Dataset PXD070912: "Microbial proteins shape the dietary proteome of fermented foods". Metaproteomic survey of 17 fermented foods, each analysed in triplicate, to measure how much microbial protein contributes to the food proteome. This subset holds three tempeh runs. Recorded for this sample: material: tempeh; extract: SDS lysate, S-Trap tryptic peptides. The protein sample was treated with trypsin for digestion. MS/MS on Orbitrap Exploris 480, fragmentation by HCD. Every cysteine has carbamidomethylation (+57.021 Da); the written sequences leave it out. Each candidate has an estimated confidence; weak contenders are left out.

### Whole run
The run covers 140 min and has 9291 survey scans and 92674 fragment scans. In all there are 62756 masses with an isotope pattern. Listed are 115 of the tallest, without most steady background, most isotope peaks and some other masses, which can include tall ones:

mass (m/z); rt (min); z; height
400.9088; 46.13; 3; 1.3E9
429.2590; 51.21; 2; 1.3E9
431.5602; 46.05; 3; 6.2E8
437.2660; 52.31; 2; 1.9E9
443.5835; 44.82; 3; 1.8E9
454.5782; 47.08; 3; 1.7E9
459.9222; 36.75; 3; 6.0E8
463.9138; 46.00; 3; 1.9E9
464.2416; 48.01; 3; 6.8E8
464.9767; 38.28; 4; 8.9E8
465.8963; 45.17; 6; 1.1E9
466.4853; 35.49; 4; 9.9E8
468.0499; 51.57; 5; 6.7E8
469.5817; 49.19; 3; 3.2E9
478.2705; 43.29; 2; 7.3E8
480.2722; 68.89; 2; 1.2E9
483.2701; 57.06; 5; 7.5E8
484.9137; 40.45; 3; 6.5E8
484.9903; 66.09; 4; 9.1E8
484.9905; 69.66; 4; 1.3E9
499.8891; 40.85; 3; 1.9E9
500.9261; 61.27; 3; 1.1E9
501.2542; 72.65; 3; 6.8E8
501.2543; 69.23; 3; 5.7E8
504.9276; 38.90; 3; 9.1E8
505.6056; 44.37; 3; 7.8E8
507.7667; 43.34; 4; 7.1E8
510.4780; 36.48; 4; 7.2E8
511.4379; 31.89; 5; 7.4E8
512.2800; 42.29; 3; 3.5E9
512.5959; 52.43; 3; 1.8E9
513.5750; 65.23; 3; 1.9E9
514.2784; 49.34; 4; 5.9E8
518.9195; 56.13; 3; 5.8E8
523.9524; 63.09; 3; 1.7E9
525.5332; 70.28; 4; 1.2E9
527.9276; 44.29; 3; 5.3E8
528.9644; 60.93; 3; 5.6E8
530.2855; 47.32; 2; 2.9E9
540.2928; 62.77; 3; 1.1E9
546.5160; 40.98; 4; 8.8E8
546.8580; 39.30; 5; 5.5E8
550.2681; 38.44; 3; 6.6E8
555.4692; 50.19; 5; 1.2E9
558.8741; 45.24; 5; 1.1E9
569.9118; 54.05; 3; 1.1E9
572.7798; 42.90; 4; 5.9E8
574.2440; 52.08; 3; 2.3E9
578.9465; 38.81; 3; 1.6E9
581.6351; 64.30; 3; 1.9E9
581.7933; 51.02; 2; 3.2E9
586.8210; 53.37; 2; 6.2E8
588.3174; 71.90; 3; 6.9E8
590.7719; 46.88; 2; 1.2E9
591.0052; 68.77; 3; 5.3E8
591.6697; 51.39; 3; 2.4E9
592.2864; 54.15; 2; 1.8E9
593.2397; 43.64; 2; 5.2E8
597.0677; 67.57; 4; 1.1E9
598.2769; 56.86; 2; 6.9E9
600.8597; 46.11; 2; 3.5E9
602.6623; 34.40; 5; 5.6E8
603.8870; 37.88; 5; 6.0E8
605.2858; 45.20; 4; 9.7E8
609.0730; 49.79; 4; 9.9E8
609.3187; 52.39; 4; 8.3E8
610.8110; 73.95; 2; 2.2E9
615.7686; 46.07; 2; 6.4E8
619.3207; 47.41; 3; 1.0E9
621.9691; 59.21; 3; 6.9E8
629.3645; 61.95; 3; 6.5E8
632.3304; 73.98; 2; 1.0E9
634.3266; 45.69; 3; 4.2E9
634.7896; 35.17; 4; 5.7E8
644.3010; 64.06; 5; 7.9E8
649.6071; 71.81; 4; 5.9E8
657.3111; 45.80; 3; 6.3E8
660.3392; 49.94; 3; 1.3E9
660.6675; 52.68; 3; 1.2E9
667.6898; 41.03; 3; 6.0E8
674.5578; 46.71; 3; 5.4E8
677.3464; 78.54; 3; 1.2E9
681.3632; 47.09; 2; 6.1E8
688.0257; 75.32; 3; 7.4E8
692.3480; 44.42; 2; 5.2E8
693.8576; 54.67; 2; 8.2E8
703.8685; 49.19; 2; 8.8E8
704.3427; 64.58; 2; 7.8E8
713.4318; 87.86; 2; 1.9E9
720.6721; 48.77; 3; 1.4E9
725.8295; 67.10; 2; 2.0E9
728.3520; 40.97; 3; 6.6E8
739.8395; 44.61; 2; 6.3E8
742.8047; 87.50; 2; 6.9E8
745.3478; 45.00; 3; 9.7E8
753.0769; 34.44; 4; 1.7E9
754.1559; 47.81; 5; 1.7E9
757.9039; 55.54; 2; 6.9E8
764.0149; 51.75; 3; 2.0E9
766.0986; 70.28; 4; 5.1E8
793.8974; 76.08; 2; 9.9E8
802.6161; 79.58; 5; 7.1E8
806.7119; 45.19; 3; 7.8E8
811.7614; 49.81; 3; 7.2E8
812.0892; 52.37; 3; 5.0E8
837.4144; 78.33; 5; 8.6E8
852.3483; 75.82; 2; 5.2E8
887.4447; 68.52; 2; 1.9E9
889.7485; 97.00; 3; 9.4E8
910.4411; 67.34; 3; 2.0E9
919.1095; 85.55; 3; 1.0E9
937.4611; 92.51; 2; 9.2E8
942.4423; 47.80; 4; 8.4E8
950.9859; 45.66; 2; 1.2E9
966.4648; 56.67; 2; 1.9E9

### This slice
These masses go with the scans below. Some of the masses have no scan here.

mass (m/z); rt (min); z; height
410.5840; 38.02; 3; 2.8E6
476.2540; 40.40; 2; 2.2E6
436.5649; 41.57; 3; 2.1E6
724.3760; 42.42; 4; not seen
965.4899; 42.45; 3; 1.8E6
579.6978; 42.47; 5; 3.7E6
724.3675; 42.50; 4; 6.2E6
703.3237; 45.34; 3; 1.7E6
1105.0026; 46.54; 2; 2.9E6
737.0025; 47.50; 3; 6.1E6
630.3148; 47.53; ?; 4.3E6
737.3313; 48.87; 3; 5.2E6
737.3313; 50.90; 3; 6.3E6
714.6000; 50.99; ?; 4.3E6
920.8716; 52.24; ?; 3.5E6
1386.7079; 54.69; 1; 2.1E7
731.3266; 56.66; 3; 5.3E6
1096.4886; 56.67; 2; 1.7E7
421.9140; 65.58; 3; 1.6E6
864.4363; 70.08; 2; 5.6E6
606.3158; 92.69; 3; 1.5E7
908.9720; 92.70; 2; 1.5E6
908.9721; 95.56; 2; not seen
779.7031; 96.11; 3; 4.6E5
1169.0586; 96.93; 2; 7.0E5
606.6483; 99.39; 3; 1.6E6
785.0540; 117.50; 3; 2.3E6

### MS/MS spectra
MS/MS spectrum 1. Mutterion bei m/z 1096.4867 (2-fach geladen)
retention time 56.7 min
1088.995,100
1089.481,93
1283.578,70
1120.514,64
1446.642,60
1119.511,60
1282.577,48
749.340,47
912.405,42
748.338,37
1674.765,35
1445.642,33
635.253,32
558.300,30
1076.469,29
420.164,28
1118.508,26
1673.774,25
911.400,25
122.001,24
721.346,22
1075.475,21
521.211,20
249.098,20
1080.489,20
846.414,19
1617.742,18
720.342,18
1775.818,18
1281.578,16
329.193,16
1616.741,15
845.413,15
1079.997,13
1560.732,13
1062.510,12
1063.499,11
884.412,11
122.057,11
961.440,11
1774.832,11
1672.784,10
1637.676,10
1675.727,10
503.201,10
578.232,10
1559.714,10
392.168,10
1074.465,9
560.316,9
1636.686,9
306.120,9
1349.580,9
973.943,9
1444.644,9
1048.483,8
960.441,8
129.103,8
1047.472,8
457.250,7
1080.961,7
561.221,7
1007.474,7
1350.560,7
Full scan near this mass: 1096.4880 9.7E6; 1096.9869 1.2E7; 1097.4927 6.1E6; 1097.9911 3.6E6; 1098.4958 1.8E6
Sequence: [-17.0265]-QHGNTGGLYYGTDTADTGAGPR
Confidence: 0.99
Next best: none in contention
Annotated peaks: 329.193 -> y3 | 457.250 -> y5 | 558.300 -> y6 | 845.413 -> y9 | 960.441 -> y10 | 1118.508 -> y12 | 1281.578 -> y13 | 1444.644 -> y14 | 249.098 -> b2 | 306.120 -> b3 | 420.164 -> b4 | 521.211 -> b5 | 578.232 -> b6 | 635.253 -> b7 | 748.338 -> b8 | 911.400 -> b9 | 1074.465 -> b10 | 503.201 -> b5-H2O | 392.168 -> a4 | 720.342 -> a8

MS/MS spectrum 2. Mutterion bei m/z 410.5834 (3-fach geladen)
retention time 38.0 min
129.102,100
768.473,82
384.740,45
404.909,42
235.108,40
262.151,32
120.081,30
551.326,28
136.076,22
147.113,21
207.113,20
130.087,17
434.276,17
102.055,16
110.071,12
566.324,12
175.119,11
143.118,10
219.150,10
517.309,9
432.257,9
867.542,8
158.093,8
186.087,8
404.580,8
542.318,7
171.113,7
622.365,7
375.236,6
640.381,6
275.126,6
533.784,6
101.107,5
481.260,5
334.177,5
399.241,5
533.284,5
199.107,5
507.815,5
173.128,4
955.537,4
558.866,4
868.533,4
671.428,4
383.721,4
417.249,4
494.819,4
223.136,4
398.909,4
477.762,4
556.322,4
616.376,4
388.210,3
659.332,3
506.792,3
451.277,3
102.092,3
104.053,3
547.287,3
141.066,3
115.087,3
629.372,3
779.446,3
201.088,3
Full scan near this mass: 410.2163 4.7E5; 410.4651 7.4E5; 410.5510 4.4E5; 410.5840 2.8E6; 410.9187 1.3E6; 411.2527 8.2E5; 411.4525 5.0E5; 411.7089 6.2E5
Sequence: KSFVPVRPATK
Confidence: 0.99
Next best: none in contention
Annotated peaks: 147.113 -> y1 | 671.428 -> y6 | 768.473 -> y7 | 384.740 -> y7++ | 867.542 -> y8 | 434.276 -> y8++ | 507.815 -> y9++ | 551.326 -> y10++ | 542.318 -> b10++ | 129.102 -> y1-H2O | 130.087 -> y1-NH3 | 199.107 -> b2-NH3 | 640.381 -> b6-H2O | 399.241 -> b7-NH3++ | 101.107 -> a1 | 404.580 -> p-H2O+++ | 404.909 -> p-NH3+++ | 207.113 -> internal-SF-CO | 235.108 -> internal-SF | 334.177 -> internal-SFV | 622.365 -> internal-PVRPAT | 120.081 -> Imm-F

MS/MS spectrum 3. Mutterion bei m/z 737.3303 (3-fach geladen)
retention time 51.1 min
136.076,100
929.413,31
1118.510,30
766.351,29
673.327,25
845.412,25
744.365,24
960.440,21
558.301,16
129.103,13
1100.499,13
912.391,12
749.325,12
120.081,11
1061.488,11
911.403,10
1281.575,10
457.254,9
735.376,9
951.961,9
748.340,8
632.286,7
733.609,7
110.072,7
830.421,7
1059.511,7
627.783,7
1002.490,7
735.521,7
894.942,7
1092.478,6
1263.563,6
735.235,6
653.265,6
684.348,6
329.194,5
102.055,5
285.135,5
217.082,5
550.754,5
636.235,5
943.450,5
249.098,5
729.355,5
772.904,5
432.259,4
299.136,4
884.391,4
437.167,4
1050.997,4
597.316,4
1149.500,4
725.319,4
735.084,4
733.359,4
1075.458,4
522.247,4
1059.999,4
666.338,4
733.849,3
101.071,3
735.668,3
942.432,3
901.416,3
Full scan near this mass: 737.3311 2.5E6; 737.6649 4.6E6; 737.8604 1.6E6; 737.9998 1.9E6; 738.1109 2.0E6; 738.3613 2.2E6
Against scan 1, this peptide measures about 18.01 Da heavier. Shared peaks include that scan's y3, y5, y6, y9, y10, y12 and y13. Moved by the same mass: scan 1's b7 to 653.265, b8 to 766.351, b9 to 929.413, b10 to 1092.478.
Sequence: QHGN[+0.9840]TGGLYYGTDTADTGAGPR
Confidence: 0.90
Next best: none in contention
Annotated peaks: 329.194 -> y3 | 457.254 -> y5 | 558.301 -> y6 | 673.327 -> y7 | 744.365 -> y8 | 845.412 -> y9 | 960.440 -> y10 | 1061.488 -> y11 | 1118.510 -> y12 | 1281.575 -> y13 | 653.265 -> b7 | 766.351 -> b8 | 929.413 -> b9 | 1092.478 -> b10 | 1149.500 -> b11 | 942.432 -> y10-H2O | 522.247 -> y11-H2O++ | 1100.499 -> y12-H2O | 550.754 -> y12-H2O++ | 1263.563 -> y13-H2O | 632.286 -> y13-H2O++ | 249.098 -> b2-NH3 | 636.235 -> b7-NH3 | 748.340 -> b8-H2O | 749.325 -> b8-NH3 | 911.403 -> b9-H2O | 912.391 -> b9-NH3 | 1075.458 -> b10-NH3 | 101.071 -> a1 | 901.416 -> a9 | 217.082 -> internal-N[+0.9840]T | 437.167 -> internal-YGTD | 110.072 -> Imm-H | 136.076 -> Imm-Y

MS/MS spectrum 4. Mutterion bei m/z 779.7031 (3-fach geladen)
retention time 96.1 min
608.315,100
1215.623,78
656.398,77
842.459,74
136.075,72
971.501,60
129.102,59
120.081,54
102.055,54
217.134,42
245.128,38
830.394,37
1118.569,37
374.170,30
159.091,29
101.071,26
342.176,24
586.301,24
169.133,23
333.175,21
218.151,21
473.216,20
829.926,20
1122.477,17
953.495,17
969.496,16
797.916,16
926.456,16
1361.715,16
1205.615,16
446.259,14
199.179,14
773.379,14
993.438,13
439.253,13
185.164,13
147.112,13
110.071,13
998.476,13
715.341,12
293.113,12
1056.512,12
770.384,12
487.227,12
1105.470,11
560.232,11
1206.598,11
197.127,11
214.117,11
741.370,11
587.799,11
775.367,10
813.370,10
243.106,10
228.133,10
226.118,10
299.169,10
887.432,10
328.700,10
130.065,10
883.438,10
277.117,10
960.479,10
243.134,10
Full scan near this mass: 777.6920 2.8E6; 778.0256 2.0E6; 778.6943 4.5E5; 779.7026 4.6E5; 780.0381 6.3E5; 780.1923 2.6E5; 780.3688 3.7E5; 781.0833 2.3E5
Sequence: VNQMIEDYEPFEGEPLLDAK
Confidence: 0.99
Next best: none in contention
Annotated peaks: 147.112 -> y1 | 218.151 -> y2 | 333.175 -> y3 | 446.259 -> y4 | 656.398 -> y6 | 328.700 -> y6++ | 842.459 -> y8 | 971.501 -> y9 | 1118.569 -> y10 | 1215.623 -> y11 | 608.315 -> y11++ | 214.117 -> b2 | 342.176 -> b3 | 473.216 -> b4 | 586.301 -> b5 | 715.341 -> b6 | 993.438 -> b8 | 1122.477 -> b9 | 129.102 -> y1-H2O | 953.495 -> y9-H2O | 217.134 -> internal-PF-CO | 243.106 -> internal-NQ | 243.134 -> internal-IE | 245.128 -> internal-PF | 277.117 -> internal-FE | 293.113 -> internal-YE | 374.170 -> internal-MIE | 439.253 -> internal-PLLD | 560.232 -> internal-PFEGE | 101.071 -> Imm-Q | 102.055 -> Imm-E | 120.081 -> Imm-F | 136.075 -> Imm-Y

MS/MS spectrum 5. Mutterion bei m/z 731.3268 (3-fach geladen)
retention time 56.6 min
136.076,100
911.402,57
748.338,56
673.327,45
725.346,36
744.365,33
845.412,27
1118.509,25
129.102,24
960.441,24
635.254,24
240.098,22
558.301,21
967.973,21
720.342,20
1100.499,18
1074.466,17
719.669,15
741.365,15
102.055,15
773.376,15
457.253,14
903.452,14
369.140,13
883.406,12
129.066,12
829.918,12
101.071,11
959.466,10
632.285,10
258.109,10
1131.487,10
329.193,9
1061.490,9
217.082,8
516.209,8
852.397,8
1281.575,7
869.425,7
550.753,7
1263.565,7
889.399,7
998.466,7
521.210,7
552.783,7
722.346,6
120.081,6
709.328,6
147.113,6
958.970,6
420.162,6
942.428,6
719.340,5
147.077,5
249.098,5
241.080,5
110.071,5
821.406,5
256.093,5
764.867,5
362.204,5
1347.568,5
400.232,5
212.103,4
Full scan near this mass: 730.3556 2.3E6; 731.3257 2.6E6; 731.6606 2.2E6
The same neutral mass as scan 1, in a different charge state and at about the same time. Recurring here: scan 1's b10, y3, y5, y6, y9, y10, y12 and y13.
Sequence: [-17.0265]-QHGNTGGLYYGTDTADTGAGPR
Confidence: 0.99
Next best: none in contention
Annotated peaks: 329.193 -> y3 | 400.232 -> y4 | 457.253 -> y5 | 558.301 -> y6 | 673.327 -> y7 | 744.365 -> y8 | 845.412 -> y9 | 960.441 -> y10 | 1061.490 -> y11 | 1118.509 -> y12 | 1281.575 -> y13 | 249.098 -> b2 | 420.162 -> b4 | 521.210 -> b5 | 635.254 -> b7 | 748.338 -> b8 | 911.402 -> b9 | 1074.466 -> b10 | 1131.487 -> b11 | 1347.568 -> b13 | 942.428 -> y10-H2O | 1100.499 -> y12-H2O | 550.753 -> y12-H2O++ | 1263.565 -> y13-H2O | 632.285 -> y13-H2O++ | 720.342 -> a8 | 883.406 -> a9 | 129.066 -> internal-GA | 217.082 -> internal-TD | 101.071 -> Imm-Q | 110.071 -> Imm-H | 136.076 -> Imm-Y

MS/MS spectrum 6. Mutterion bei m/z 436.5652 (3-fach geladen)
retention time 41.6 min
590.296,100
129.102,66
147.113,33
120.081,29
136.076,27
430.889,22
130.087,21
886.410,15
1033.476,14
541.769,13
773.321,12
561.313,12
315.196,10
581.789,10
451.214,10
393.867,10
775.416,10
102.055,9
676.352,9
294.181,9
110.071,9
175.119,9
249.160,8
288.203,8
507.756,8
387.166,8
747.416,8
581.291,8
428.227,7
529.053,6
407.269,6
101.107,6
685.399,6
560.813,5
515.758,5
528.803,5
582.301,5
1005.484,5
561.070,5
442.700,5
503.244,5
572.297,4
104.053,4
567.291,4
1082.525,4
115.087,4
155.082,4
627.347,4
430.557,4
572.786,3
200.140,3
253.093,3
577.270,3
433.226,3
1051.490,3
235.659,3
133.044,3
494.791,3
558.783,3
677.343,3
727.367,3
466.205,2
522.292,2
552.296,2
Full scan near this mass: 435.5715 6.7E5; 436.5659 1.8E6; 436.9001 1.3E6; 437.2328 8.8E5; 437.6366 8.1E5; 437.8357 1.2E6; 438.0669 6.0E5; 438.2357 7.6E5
Sequence: KPGMTRDDLFK
Confidence: 0.95
Next best: none in contention
Annotated peaks: 147.113 -> y1 | 294.181 -> y2 | 407.269 -> y3 | 522.292 -> y4 | 1082.525 -> y9 | 541.769 -> y9++ | 590.296 -> y10++ | 393.867 -> y10+++ | 451.214 -> b8++ | 507.756 -> b9++ | 581.291 -> b10++ | 129.102 -> y1-H2O | 130.087 -> y1-NH3 | 775.416 -> y6-H2O | 442.700 -> b8-NH3++ | 101.107 -> a1 | 430.557 -> p-H2O+++ | 430.889 -> p-NH3+++ | 155.082 -> internal-PG | 104.053 -> Imm-M | 120.081 -> Imm-F | 581.789 -> b10++ M+1

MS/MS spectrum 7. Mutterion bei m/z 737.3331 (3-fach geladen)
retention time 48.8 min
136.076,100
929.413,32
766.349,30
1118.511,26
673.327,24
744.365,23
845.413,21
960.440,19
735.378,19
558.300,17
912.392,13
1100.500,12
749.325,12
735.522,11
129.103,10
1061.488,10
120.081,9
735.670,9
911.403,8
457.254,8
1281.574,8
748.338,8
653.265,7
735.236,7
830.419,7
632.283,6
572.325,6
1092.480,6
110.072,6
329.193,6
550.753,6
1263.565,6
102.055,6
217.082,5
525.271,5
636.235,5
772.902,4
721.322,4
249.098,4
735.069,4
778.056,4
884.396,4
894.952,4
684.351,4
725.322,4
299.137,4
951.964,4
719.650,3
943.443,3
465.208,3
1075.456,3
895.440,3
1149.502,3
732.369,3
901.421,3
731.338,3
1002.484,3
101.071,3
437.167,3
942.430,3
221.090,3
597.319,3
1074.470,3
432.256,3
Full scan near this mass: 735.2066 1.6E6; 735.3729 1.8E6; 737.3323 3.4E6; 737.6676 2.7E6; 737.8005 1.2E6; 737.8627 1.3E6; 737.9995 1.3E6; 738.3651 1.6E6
Same precursor as scan 3, but 2 min earlier. The peaks in common include that scan's y6, y7, y8, y9, y10, y11, y12 and y13.
Sequence: QHGN[+0.9840]TGGLYYGTDTADTGAGPR
Confidence: 0.90
Next best: none in contention
Annotated peaks: 329.193 -> y3 | 457.254 -> y5 | 558.300 -> y6 | 673.327 -> y7 | 744.365 -> y8 | 845.413 -> y9 | 960.440 -> y10 | 1061.488 -> y11 | 1118.511 -> y12 | 1281.574 -> y13 | 653.265 -> b7 | 766.349 -> b8 | 929.413 -> b9 | 465.208 -> b9++ | 1092.480 -> b10 | 1149.502 -> b11 | 942.430 -> y10-H2O | 1100.500 -> y12-H2O | 550.753 -> y12-H2O++ | 1263.565 -> y13-H2O | 632.283 -> y13-H2O++ | 249.098 -> b2-NH3 | 636.235 -> b7-NH3 | 748.338 -> b8-H2O | 749.325 -> b8-NH3 | 911.403 -> b9-H2O | 912.392 -> b9-NH3 | 1074.470 -> b10-H2O | 1075.456 -> b10-NH3 | 101.071 -> a1 | 901.421 -> a9 | 217.082 -> internal-N[+0.9840]T | 221.090 -> internal-YG | 437.167 -> internal-YGTD | 110.072 -> Imm-H | 136.076 -> Imm-Y

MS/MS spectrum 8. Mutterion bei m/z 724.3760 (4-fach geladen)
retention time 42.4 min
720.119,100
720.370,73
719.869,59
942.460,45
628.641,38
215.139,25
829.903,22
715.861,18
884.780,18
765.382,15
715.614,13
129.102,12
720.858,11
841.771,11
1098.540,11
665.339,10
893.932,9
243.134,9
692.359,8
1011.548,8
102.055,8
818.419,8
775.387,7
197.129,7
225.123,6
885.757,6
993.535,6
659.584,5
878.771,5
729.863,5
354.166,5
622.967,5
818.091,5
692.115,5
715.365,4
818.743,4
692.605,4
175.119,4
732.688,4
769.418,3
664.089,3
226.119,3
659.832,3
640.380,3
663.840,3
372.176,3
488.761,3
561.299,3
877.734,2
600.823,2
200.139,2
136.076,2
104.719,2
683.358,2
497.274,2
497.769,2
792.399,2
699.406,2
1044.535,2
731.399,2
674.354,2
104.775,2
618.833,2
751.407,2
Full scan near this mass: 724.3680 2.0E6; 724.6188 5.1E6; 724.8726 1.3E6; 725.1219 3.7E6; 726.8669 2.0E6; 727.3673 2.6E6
Sequence: ELEAKKPSQPQEAEERPSEGIGETVR
Confidence: 0.90
Next best: none in contention
Annotated peaks: 175.119 -> y1 | 561.299 -> y5 | 731.399 -> y7 | 1044.535 -> y10 | 600.823 -> y11++ | 665.339 -> y12++ | 729.863 -> y13++ | 765.382 -> y14++ | 829.903 -> y15++ | 893.932 -> y16++ | 942.460 -> y17++ | 628.641 -> y17+++ | 1098.540 -> y20++ | 732.688 -> y20+++ | 775.387 -> y21+++ | 818.091 -> y22+++ | 841.771 -> y23+++ | 884.780 -> y24+++ | 663.840 -> y24++++ | 243.134 -> b2 | 372.176 -> b3 | 699.406 -> b6 | 1011.548 -> b9 | 618.833 -> b11++ | 683.358 -> b12++ | 720.858 -> y13-H2O++ | 225.123 -> b2-H2O | 354.166 -> b3-H2O | 993.535 -> b9-H2O | 497.274 -> b9-H2O++ | 497.769 -> b9-NH3++ | 674.354 -> b12-H2O++ | 102.055 -> a1 | 215.139 -> a2 | 719.869 -> p-H2O++++ | 720.119 -> p-NH3++++ | 200.139 -> internal-AK | 226.119 -> internal-QP | 664.089 -> y24++++ M+1 | 720.370 -> p-NH3++++ M+1 | 818.419 -> y22+++ M+1

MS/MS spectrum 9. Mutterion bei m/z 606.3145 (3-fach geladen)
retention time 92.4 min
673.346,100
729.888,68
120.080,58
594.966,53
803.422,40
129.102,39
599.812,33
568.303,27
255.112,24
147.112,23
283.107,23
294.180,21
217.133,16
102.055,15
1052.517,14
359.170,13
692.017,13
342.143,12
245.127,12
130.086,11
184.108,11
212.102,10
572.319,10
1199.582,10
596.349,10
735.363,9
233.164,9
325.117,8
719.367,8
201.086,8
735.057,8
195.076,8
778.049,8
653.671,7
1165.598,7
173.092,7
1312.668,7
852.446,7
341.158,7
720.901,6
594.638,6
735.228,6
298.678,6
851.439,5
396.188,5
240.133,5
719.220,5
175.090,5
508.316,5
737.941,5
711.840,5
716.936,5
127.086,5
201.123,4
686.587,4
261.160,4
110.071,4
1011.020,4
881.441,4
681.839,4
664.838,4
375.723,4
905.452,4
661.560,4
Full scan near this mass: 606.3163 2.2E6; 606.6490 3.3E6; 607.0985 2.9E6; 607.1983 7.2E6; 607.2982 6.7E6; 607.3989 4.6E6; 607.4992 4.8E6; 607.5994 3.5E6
Sequence: NPFLFGSNRFETLFK
Confidence: 0.99
Next best: none in contention
Annotated peaks: 147.112 -> y1 | 294.180 -> y2 | 508.316 -> y4 | 599.812 -> y10++ | 673.346 -> y11++ | 729.888 -> y12++ | 803.422 -> y13++ | 568.303 -> y14+++ | 212.102 -> b2 | 359.170 -> b3 | 129.102 -> y1-H2O | 130.086 -> y1-NH3 | 664.838 -> y11-NH3++ | 195.076 -> b2-NH3 | 341.158 -> b3-H2O | 342.143 -> b3-NH3 | 184.108 -> a2 | 217.133 -> internal-PF-CO | 233.164 -> internal-FL-CO | 245.127 -> internal-PF | 261.160 -> internal-FL | 102.055 -> Imm-E | 120.080 -> Imm-F

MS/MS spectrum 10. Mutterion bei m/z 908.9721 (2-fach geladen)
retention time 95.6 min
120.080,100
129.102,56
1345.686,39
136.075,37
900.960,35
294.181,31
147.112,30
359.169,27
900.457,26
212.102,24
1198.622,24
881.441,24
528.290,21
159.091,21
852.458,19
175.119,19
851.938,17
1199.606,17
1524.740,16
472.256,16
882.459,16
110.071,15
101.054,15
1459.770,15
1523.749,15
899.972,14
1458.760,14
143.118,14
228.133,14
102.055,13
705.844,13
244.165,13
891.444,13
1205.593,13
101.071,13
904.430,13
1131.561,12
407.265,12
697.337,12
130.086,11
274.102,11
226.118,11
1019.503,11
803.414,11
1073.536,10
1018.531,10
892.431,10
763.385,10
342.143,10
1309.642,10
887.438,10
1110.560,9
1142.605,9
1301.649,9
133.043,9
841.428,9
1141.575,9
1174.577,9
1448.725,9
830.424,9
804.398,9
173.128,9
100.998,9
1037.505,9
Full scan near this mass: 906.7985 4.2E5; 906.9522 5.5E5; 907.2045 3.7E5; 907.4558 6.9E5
The same neutral mass as scan 9, in a different charge state, but 3 min later. Shared peaks include scan 9's b2, b3, y1, y2 and y13++.
Sequence: NPFLFGSNRFETLFK
Confidence: 0.99
Next best: none in contention
Annotated peaks: 147.112 -> y1 | 294.181 -> y2 | 407.265 -> y3 | 1198.622 -> y10 | 1345.686 -> y11 | 1458.760 -> y12 | 803.414 -> y13++ | 851.938 -> y14++ | 212.102 -> b2 | 359.169 -> b3 | 472.256 -> b4 | 763.385 -> b7 | 1309.642 -> b11 | 705.844 -> b12++ | 1523.749 -> b13 | 129.102 -> y1-H2O | 130.086 -> y1-NH3 | 342.143 -> b3-NH3 | 697.337 -> b12-NH3++ | 899.972 -> p-H2O++ | 900.457 -> p-NH3++ | 102.055 -> Imm-E | 120.080 -> Imm-F | 900.960 -> p-NH3++ M+1 | 1459.770 -> y12 M+1 | 1524.740 -> b13 M+1

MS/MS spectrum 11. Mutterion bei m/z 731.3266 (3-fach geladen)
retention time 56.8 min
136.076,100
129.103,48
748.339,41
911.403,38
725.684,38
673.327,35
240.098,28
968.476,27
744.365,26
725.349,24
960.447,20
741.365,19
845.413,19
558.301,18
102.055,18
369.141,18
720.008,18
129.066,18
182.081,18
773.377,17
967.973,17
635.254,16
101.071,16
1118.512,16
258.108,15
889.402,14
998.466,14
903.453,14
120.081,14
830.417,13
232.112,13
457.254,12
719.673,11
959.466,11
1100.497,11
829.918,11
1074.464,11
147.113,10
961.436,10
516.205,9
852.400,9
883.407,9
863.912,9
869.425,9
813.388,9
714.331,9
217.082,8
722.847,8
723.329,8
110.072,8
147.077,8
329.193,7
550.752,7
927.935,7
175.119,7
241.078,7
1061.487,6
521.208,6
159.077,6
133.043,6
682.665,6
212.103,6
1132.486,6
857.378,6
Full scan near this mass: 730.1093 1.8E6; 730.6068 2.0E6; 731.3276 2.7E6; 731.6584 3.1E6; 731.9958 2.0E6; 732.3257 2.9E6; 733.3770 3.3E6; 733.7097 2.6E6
The same precursor as scan 5 and at about the same time. Shared peaks include that scan's y5, y6, y7, y8, y9, y10, y11 and y12.
Sequence: [-17.0265]-QHGNTGGLYYGTDTADTGAGPR
Confidence: 0.99
Next best: none in contention
Annotated peaks: 175.119 -> y1 | 329.193 -> y3 | 457.254 -> y5 | 558.301 -> y6 | 673.327 -> y7 | 744.365 -> y8 | 845.413 -> y9 | 960.447 -> y10 | 1061.487 -> y11 | 1118.512 -> y12 | 521.208 -> b5 | 635.254 -> b7 | 748.339 -> b8 | 911.403 -> b9 | 1074.464 -> b10 | 1100.497 -> y12-H2O | 550.752 -> y12-H2O++ | 883.407 -> a9 | 101.071 -> Imm-Q | 110.072 -> Imm-H | 136.076 -> Imm-Y

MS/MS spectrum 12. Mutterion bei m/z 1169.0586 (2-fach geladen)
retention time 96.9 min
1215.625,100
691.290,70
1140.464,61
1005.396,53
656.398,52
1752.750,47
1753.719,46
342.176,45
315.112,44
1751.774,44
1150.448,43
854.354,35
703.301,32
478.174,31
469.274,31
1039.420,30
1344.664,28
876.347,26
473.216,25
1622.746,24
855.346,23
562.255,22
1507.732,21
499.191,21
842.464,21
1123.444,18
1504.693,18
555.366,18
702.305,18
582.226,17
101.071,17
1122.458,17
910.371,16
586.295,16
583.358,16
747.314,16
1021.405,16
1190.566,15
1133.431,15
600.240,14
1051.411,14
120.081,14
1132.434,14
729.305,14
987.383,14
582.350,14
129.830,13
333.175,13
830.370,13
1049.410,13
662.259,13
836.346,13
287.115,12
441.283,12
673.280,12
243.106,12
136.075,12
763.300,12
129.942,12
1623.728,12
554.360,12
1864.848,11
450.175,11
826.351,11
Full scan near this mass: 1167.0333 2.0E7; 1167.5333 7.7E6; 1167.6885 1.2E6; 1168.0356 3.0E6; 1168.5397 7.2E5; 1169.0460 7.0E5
The same neutral mass as scan 4, at another charge. Recurring here: that scan's b3, b4, b5, b9, y3, y6, y8 and y11.
Sequence: VNQMIEDYEPFEGEPLLDAK
Confidence: 0.99
Next best: none in contention
Annotated peaks: 333.175 -> y3 | 656.398 -> y6 | 842.464 -> y8 | 1215.625 -> y11 | 1344.664 -> y12 | 1507.732 -> y13 | 1622.746 -> y14 | 1751.774 -> y15 | 342.176 -> b3 | 473.216 -> b4 | 586.295 -> b5 | 830.370 -> b7 | 1122.458 -> b9 | 101.071 -> Imm-Q | 120.081 -> Imm-F | 136.075 -> Imm-Y

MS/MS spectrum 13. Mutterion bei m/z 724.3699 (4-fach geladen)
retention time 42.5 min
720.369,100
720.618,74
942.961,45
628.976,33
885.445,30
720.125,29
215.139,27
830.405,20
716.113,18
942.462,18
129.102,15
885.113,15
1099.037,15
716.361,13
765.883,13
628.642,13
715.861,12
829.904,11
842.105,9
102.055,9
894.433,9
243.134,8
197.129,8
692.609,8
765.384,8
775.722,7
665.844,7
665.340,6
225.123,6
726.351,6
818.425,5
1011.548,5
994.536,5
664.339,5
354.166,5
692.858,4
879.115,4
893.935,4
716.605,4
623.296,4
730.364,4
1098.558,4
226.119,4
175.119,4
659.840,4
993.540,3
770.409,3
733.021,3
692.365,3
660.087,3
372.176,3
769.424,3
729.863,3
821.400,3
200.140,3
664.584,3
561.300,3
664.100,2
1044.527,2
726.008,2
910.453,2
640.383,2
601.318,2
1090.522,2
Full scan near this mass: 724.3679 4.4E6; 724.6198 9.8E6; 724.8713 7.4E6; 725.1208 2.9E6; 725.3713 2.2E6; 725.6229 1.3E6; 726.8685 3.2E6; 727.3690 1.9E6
The same precursor as scan 8 and at about the same time. Shared peaks include scan 8's y10, y12++, y13++, y14++, y15++, y16++, y17++ and y17+++.
Sequence: ELEAKKPSQPQEAEERPSEGIGETVR
Confidence: 0.90
Next best: none in contention
Annotated peaks: 175.119 -> y1 | 561.300 -> y5 | 1044.527 -> y10 | 665.340 -> y12++ | 729.863 -> y13++ | 765.384 -> y14++ | 829.904 -> y15++ | 893.935 -> y16++ | 942.462 -> y17++ | 628.642 -> y17+++ | 243.134 -> b2 | 372.176 -> b3 | 1011.548 -> b9 | 225.123 -> b2-H2O | 354.166 -> b3-H2O | 993.540 -> b9-H2O | 102.055 -> a1 | 215.139 -> a2 | 665.844 -> y12++ M+1 | 730.364 -> y13++ M+1 | 765.883 -> y14++ M+1 | 830.405 -> y15++ M+1 | 894.433 -> y16++ M+1

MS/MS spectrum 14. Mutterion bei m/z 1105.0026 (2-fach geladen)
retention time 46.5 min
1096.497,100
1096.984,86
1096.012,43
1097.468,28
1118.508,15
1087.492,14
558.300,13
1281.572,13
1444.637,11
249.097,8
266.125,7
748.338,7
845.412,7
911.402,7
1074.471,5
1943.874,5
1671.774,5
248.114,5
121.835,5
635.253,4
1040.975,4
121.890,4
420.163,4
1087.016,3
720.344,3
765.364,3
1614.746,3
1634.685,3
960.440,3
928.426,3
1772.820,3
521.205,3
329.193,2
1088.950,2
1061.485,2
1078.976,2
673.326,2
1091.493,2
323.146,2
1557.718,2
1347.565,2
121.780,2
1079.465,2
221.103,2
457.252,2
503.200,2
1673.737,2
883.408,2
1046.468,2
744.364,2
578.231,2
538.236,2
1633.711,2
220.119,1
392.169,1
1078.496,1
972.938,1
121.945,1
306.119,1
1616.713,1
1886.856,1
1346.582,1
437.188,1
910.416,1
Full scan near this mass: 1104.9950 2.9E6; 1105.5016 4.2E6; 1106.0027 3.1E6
Compared with scan 3, this peptide measures about 0.98 Da lighter. Shared peaks include scan 3's y6, y7, y8, y9, y10, y11, y12 and y13. Shifted by that mass: scan 3's b8 to 765.364, b9 to 928.426, b10 to 1091.493.
Sequence: QHGNTGGLYYGTDTADTGAGPR
Confidence: 0.99
Next best: none in contention
Annotated peaks: 329.193 -> y3 | 457.252 -> y5 | 558.300 -> y6 | 673.326 -> y7 | 744.364 -> y8 | 845.412 -> y9 | 960.440 -> y10 | 1061.485 -> y11 | 1118.508 -> y12 | 1281.572 -> y13 | 1444.637 -> y14 | 1557.718 -> y15 | 1614.746 -> y16 | 1671.774 -> y17 | 1772.820 -> y18 | 1886.856 -> y19 | 1943.874 -> y20 | 1040.975 -> y21++ | 266.125 -> b2 | 323.146 -> b3 | 437.188 -> b4 | 538.236 -> b5 | 765.364 -> b8 | 928.426 -> b9 | 1091.493 -> b10 | 248.114 -> b2-H2O | 249.097 -> b2-NH3 | 306.119 -> b3-NH3 | 420.163 -> b4-NH3 | 521.205 -> b5-NH3 | 578.231 -> b6-NH3 | 635.253 -> b7-NH3 | 748.338 -> b8-NH3 | 910.416 -> b9-H2O | 911.402 -> b9-NH3 | 1074.471 -> b10-NH3 | 1346.582 -> b13-H2O | 1347.565 -> b13-NH3 | 1634.685 -> b16-NH3 | 1096.497 -> p-NH3++

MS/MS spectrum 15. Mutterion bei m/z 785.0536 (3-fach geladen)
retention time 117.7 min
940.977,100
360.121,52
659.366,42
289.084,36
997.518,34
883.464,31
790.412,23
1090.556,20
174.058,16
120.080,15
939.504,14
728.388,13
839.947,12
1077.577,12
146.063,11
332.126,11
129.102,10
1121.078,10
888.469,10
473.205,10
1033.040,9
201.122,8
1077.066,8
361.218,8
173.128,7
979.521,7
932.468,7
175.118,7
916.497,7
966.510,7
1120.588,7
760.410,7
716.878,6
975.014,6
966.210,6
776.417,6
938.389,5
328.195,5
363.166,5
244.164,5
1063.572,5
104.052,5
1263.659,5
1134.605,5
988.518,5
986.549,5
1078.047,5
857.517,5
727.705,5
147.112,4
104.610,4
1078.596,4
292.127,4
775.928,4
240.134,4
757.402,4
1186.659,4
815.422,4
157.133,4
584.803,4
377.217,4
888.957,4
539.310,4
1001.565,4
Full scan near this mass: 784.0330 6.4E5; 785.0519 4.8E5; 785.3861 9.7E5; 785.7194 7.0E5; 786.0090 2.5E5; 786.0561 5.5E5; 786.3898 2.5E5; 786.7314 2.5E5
Sequence: [+42.0106]-MDAIDSVFDPLREFAKDSVR
Confidence: 0.99
Next best: none in contention
Annotated peaks: 175.118 -> y1 | 361.218 -> y3 | 659.366 -> y11++ | 716.878 -> y12++ | 790.412 -> y13++ | 839.947 -> y14++ | 883.464 -> y15++ | 940.977 -> y16++ | 997.518 -> y17++ | 1033.040 -> y18++ | 1090.556 -> y19++ | 174.058 -> b1 | 289.084 -> b2 | 360.121 -> b3 | 473.205 -> b4 | 932.468 -> y16-NH3++ | 988.518 -> y17-H2O++ | 146.063 -> a1 | 332.126 -> a3 | 104.052 -> Imm-M | 120.080 -> Imm-F

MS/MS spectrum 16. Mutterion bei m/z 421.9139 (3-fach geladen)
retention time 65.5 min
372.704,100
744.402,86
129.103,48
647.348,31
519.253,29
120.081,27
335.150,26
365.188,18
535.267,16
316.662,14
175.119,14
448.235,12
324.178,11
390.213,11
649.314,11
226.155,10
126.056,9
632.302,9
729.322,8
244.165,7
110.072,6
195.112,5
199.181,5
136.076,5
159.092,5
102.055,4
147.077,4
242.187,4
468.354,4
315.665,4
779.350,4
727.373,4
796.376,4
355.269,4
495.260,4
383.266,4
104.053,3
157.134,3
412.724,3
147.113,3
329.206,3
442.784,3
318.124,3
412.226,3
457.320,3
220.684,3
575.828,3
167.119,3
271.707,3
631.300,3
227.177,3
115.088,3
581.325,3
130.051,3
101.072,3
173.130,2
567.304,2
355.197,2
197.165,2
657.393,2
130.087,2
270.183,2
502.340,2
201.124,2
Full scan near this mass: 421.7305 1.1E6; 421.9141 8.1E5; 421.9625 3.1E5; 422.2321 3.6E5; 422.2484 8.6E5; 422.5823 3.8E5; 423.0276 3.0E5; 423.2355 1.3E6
Sequence: LKILFNSLCR
Confidence: 0.99
Next best: none in contention
Annotated peaks: 175.119 -> y1 | 335.150 -> y2 | 448.235 -> y3 | 535.267 -> y4 | 649.314 -> y5 | 796.376 -> y6 | 575.828 -> y9++ | 242.187 -> b2 | 355.269 -> b3 | 468.354 -> b4 | 318.124 -> y2-NH3 | 631.300 -> y5-H2O | 779.350 -> y6-NH3 | 567.304 -> y9-NH3++ | 502.340 -> internal-KILF | 120.081 -> Imm-F

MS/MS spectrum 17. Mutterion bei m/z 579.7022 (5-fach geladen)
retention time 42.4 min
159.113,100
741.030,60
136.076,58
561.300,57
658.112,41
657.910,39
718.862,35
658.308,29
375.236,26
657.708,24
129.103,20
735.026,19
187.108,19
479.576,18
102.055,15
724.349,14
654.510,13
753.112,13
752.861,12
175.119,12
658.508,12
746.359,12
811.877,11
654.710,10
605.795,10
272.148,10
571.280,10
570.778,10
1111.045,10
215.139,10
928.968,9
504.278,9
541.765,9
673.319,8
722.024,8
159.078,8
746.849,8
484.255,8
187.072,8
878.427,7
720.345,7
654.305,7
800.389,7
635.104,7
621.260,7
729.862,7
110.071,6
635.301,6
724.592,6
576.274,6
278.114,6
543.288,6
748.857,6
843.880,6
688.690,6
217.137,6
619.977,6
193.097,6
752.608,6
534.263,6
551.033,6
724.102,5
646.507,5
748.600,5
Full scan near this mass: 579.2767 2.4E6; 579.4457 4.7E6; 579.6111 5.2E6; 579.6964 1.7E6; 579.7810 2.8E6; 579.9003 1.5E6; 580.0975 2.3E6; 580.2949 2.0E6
The same neutral mass as scan 8, in a different charge state and at about the same time. Recurring here: scan 8's y1, y5 and y13++.
Sequence: ELEAKKPSQPQEAEERPSEGIGETVR
Confidence: 0.90
Next best: none in contention
Annotated peaks: 175.119 -> y1 | 375.236 -> y3 | 504.278 -> y4 | 561.300 -> y5 | 729.862 -> y13++ | 722.024 -> b19+++ | 1111.045 -> b20++ | 741.030 -> b20+++ | 543.288 -> y5-H2O | 272.148 -> y5-H2O++ | 102.055 -> a1 | 215.139 -> a2

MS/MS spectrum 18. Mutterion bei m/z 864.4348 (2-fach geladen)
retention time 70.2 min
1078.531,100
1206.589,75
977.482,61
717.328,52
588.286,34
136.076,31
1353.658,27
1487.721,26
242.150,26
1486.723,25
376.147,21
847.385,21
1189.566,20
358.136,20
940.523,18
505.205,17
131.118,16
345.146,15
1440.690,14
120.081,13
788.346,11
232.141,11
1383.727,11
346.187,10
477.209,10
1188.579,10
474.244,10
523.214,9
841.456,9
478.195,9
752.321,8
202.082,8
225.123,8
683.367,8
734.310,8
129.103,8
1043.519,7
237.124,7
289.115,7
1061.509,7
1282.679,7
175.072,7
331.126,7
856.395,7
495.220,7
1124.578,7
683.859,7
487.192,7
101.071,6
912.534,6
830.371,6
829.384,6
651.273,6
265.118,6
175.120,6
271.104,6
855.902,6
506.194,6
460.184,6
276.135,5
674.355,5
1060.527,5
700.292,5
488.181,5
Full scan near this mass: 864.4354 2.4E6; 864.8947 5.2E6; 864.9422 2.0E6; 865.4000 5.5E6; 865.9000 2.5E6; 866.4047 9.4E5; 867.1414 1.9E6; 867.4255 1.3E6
Sequence: LQSGDALRVPSGTTYY
Confidence: 0.85
Next best: something unlisted (0.15)
Annotated peaks: 345.146 -> y2 | 788.346 -> y7 | 1043.519 -> y9 | 1486.723 -> y14 | 242.150 -> b2 | 841.456 -> b8 | 940.523 -> b9 | 1282.679 -> b13 | 1383.727 -> b14 | 225.123 -> b2-NH3 | 683.367 -> b14-H2O++ | 683.859 -> b14-NH3++ | 912.534 -> a9 | 101.071 -> Imm-Q | 136.076 -> Imm-Y | 1487.721 -> y14 M+1

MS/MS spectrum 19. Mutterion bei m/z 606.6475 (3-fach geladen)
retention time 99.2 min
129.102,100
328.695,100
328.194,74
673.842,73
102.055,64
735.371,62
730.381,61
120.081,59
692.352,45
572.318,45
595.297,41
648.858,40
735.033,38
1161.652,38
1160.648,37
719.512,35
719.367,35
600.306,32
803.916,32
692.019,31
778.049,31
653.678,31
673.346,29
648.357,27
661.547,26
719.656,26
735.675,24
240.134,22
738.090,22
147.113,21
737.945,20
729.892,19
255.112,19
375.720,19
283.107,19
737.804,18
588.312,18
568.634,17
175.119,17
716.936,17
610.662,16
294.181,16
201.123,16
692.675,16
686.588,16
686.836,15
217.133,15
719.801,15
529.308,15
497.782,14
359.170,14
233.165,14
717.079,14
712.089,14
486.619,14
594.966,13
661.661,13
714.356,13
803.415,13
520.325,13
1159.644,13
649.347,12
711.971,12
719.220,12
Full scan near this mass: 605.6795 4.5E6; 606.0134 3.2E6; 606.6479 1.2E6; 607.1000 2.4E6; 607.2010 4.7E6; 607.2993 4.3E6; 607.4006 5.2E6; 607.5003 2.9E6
Sequence: NPFLFGSN[+0.9840]RFETLFK
Confidence: 0.40
Next best: something unlisted (0.60)
Annotated peaks: 147.113 -> y1 | 294.181 -> y2 | 600.306 -> y10++ | 673.842 -> y11++ | 730.381 -> y12++ | 803.916 -> y13++ | 568.634 -> y14+++ | 359.170 -> b3 | 129.102 -> y1-H2O | 102.055 -> Imm-E | 120.081 -> Imm-F

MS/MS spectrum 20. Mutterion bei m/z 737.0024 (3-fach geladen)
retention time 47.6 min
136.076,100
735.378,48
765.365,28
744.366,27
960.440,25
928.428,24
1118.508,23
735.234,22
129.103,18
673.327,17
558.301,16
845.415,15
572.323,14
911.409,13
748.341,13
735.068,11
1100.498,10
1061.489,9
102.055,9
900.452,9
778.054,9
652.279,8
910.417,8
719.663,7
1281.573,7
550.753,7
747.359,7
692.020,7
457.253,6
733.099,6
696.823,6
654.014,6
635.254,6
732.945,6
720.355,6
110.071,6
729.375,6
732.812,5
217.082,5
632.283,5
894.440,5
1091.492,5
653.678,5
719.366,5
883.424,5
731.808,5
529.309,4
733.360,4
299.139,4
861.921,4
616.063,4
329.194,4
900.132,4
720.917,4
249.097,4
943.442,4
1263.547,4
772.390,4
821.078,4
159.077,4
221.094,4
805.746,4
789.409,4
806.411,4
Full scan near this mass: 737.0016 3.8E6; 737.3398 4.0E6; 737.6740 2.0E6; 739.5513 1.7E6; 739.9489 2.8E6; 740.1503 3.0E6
Same neutral mass as scan 14, at another charge. The peaks in common include that scan's y6, y7, y8, y9, y10, y11, y12 and y13.
Sequence: QHGNTGGLYYGTDTADTGAGPR
Confidence: 0.99
Next best: none in contention
Annotated peaks: 329.194 -> y3 | 457.253 -> y5 | 558.301 -> y6 | 673.327 -> y7 | 744.366 -> y8 | 845.415 -> y9 | 960.440 -> y10 | 1061.489 -> y11 | 1118.508 -> y12 | 1281.573 -> y13 | 652.279 -> b7 | 765.365 -> b8 | 928.428 -> b9 | 1091.492 -> b10 | 1100.498 -> y12-H2O | 550.753 -> y12-H2O++ | 632.283 -> y13-H2O++ | 249.097 -> b2-NH3 | 635.254 -> b7-NH3 | 747.359 -> b8-H2O | 748.341 -> b8-NH3 | 910.417 -> b9-H2O | 911.409 -> b9-NH3 | 159.077 -> internal-TG | 217.082 -> internal-TD | 221.094 -> internal-YG | 110.071 -> Imm-H | 136.076 -> Imm-Y

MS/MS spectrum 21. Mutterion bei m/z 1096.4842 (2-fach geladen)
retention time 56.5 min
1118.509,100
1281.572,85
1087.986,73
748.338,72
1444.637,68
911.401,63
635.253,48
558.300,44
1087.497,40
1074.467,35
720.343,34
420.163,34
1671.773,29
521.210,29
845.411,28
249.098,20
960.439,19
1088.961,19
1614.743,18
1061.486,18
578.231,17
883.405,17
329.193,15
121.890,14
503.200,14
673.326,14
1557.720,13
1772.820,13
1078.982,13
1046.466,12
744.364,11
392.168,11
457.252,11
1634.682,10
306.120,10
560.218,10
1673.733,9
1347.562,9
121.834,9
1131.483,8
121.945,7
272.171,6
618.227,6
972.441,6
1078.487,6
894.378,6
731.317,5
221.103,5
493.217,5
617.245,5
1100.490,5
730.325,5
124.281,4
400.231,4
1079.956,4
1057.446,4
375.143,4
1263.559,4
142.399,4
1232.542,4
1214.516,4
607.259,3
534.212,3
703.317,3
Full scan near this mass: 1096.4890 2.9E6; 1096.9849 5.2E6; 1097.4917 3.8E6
The same neutral mass as scan 11, in a different charge state and at about the same time. The peaks in common include scan 11's y5, y6, y7, y8, y9, y10, y11 and y12.
Sequence: [-17.0265]-QHGNTGGLYYGTDTADTGAGPR
Confidence: 0.99
Next best: none in contention
Annotated peaks: 272.171 -> y2 | 329.193 -> y3 | 400.231 -> y4 | 457.252 -> y5 | 558.300 -> y6 | 673.326 -> y7 | 744.364 -> y8 | 845.411 -> y9 | 960.439 -> y10 | 1061.486 -> y11 | 1118.509 -> y12 | 1281.572 -> y13 | 1444.637 -> y14 | 1557.720 -> y15 | 1614.743 -> y16 | 1671.773 -> y17 | 1772.820 -> y18 | 972.441 -> y20++ | 249.098 -> b2 | 306.120 -> b3 | 420.163 -> b4 | 521.210 -> b5 | 578.231 -> b6 | 635.253 -> b7 | 748.338 -> b8 | 911.401 -> b9 | 1074.467 -> b10 | 1131.483 -> b11 | 1232.542 -> b12 | 1347.562 -> b13 | 1634.682 -> b16 | 1100.490 -> y12-H2O | 1263.559 -> y13-H2O | 503.200 -> b5-H2O | 560.218 -> b6-H2O | 617.245 -> b7-H2O | 618.227 -> b7-NH3 | 730.325 -> b8-H2O | 731.317 -> b8-NH3 | 894.378 -> b9-NH3 | 1057.446 -> b10-NH3 | 1214.516 -> b12-H2O | 221.103 -> a2 | 392.168 -> a4 | 493.217 -> a5 | 607.259 -> a7 | 720.343 -> a8 | 883.405 -> a9 | 1046.466 -> a10

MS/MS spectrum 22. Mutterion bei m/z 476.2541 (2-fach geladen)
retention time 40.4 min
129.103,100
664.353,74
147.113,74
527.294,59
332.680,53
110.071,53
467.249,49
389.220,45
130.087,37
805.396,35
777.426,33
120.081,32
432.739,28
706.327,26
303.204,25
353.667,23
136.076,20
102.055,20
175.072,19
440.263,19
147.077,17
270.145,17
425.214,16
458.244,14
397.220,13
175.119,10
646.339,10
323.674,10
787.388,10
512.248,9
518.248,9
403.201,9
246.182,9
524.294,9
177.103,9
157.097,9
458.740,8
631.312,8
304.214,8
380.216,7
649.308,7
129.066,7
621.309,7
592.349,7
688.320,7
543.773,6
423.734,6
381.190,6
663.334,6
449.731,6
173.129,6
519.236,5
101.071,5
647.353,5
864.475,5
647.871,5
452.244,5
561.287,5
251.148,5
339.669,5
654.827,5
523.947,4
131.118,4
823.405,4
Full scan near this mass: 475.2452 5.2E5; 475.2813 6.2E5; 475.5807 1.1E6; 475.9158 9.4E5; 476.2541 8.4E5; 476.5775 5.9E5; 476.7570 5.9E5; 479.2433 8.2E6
Sequence: SSLHSHGVK
Confidence: 0.99
Next best: none in contention
Annotated peaks: 147.113 -> y1 | 246.182 -> y2 | 303.204 -> y3 | 440.263 -> y4 | 527.294 -> y5 | 664.353 -> y6 | 332.680 -> y6++ | 389.220 -> y7++ | 864.475 -> y8 | 432.739 -> y8++ | 175.072 -> b2 | 425.214 -> b4 | 512.248 -> b5 | 649.308 -> b6 | 706.327 -> b7 | 353.667 -> b7++ | 805.396 -> b8 | 403.201 -> b8++ | 129.103 -> y1-H2O | 130.087 -> y1-NH3 | 646.339 -> y6-H2O | 323.674 -> y6-H2O++ | 380.216 -> y7-H2O++ | 423.734 -> y8-H2O++ | 270.145 -> b3-H2O | 688.320 -> b7-H2O | 787.388 -> b8-H2O | 147.077 -> a2 | 397.220 -> a4 | 621.309 -> a6 | 467.249 -> p-H2O++ | 157.097 -> internal-GV | 251.148 -> internal-LH | 381.190 -> internal-SHGV | 110.071 -> Imm-H

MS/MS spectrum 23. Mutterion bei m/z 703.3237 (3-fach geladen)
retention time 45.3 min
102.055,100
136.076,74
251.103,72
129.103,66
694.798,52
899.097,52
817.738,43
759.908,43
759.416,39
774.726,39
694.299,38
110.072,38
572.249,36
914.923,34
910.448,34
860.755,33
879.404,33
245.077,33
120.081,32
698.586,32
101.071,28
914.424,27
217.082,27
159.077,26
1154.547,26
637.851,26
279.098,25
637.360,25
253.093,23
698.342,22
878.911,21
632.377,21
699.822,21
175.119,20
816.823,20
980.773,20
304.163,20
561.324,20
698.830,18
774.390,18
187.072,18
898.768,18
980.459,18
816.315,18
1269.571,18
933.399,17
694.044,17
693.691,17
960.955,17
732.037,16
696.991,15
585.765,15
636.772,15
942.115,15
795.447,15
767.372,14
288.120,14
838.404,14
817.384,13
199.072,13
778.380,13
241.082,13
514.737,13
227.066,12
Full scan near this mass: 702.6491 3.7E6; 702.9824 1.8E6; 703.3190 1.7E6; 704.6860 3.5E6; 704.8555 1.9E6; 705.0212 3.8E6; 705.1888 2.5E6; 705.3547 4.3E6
Sequence: DATMEKAGEYTDYASQKAK selected as M+1
Confidence: 0.80
Next best: something unlisted (0.20)
Annotated peaks: 632.377 -> y6 | 795.447 -> y7 | 910.448 -> y8 | 960.955 -> y17++ | 187.072 -> b2 | 288.120 -> b3 | 933.399 -> b9 | 129.103 -> y1-H2O | 159.077 -> a2 | 696.991 -> p-H2O+++ | 101.071 -> Imm-Q | 102.055 -> Imm-E | 136.076 -> Imm-Y

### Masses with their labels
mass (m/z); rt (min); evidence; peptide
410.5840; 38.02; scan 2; KSFVPVRPATK
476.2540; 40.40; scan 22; SSLHSHGVK
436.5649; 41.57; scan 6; KPGMTRDDLFK
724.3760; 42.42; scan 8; ELEAKKPSQPQEAEERPSEGIGETVR
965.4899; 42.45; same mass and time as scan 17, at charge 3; ELEAKKPSQPQEAEERPSEGIGETVR
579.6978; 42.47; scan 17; ELEAKKPSQPQEAEERPSEGIGETVR
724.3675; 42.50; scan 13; ELEAKKPSQPQEAEERPSEGIGETVR
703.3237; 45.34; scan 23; DATMEKAGEYTDYASQKAK selected as M+1 (uncertain)
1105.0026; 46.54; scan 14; QHGNTGGLYYGTDTADTGAGPR
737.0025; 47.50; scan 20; QHGNTGGLYYGTDTADTGAGPR
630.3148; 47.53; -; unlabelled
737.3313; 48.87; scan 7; QHGN[+0.9840]TGGLYYGTDTADTGAGPR
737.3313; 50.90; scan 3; QHGN[+0.9840]TGGLYYGTDTADTGAGPR
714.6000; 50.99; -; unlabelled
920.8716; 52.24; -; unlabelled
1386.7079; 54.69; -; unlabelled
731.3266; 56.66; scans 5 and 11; [-17.0265]-QHGNTGGLYYGTDTADTGAGPR
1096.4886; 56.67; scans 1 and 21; [-17.0265]-QHGNTGGLYYGTDTADTGAGPR
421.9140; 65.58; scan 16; LKILFNSLCR
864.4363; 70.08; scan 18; LQSGDALRVPSGTTYY
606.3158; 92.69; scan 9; NPFLFGSNRFETLFK
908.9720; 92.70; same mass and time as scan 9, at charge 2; NPFLFGSNRFETLFK
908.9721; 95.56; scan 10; NPFLFGSNRFETLFK
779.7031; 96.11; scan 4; VNQMIEDYEPFEGEPLLDAK
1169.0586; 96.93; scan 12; VNQMIEDYEPFEGEPLLDAK
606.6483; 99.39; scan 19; NPFLFGSN[+0.9840]RFETLFK (only a guess)
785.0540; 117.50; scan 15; [+42.0106]-MDAIDSVFDPLREFAKDSVR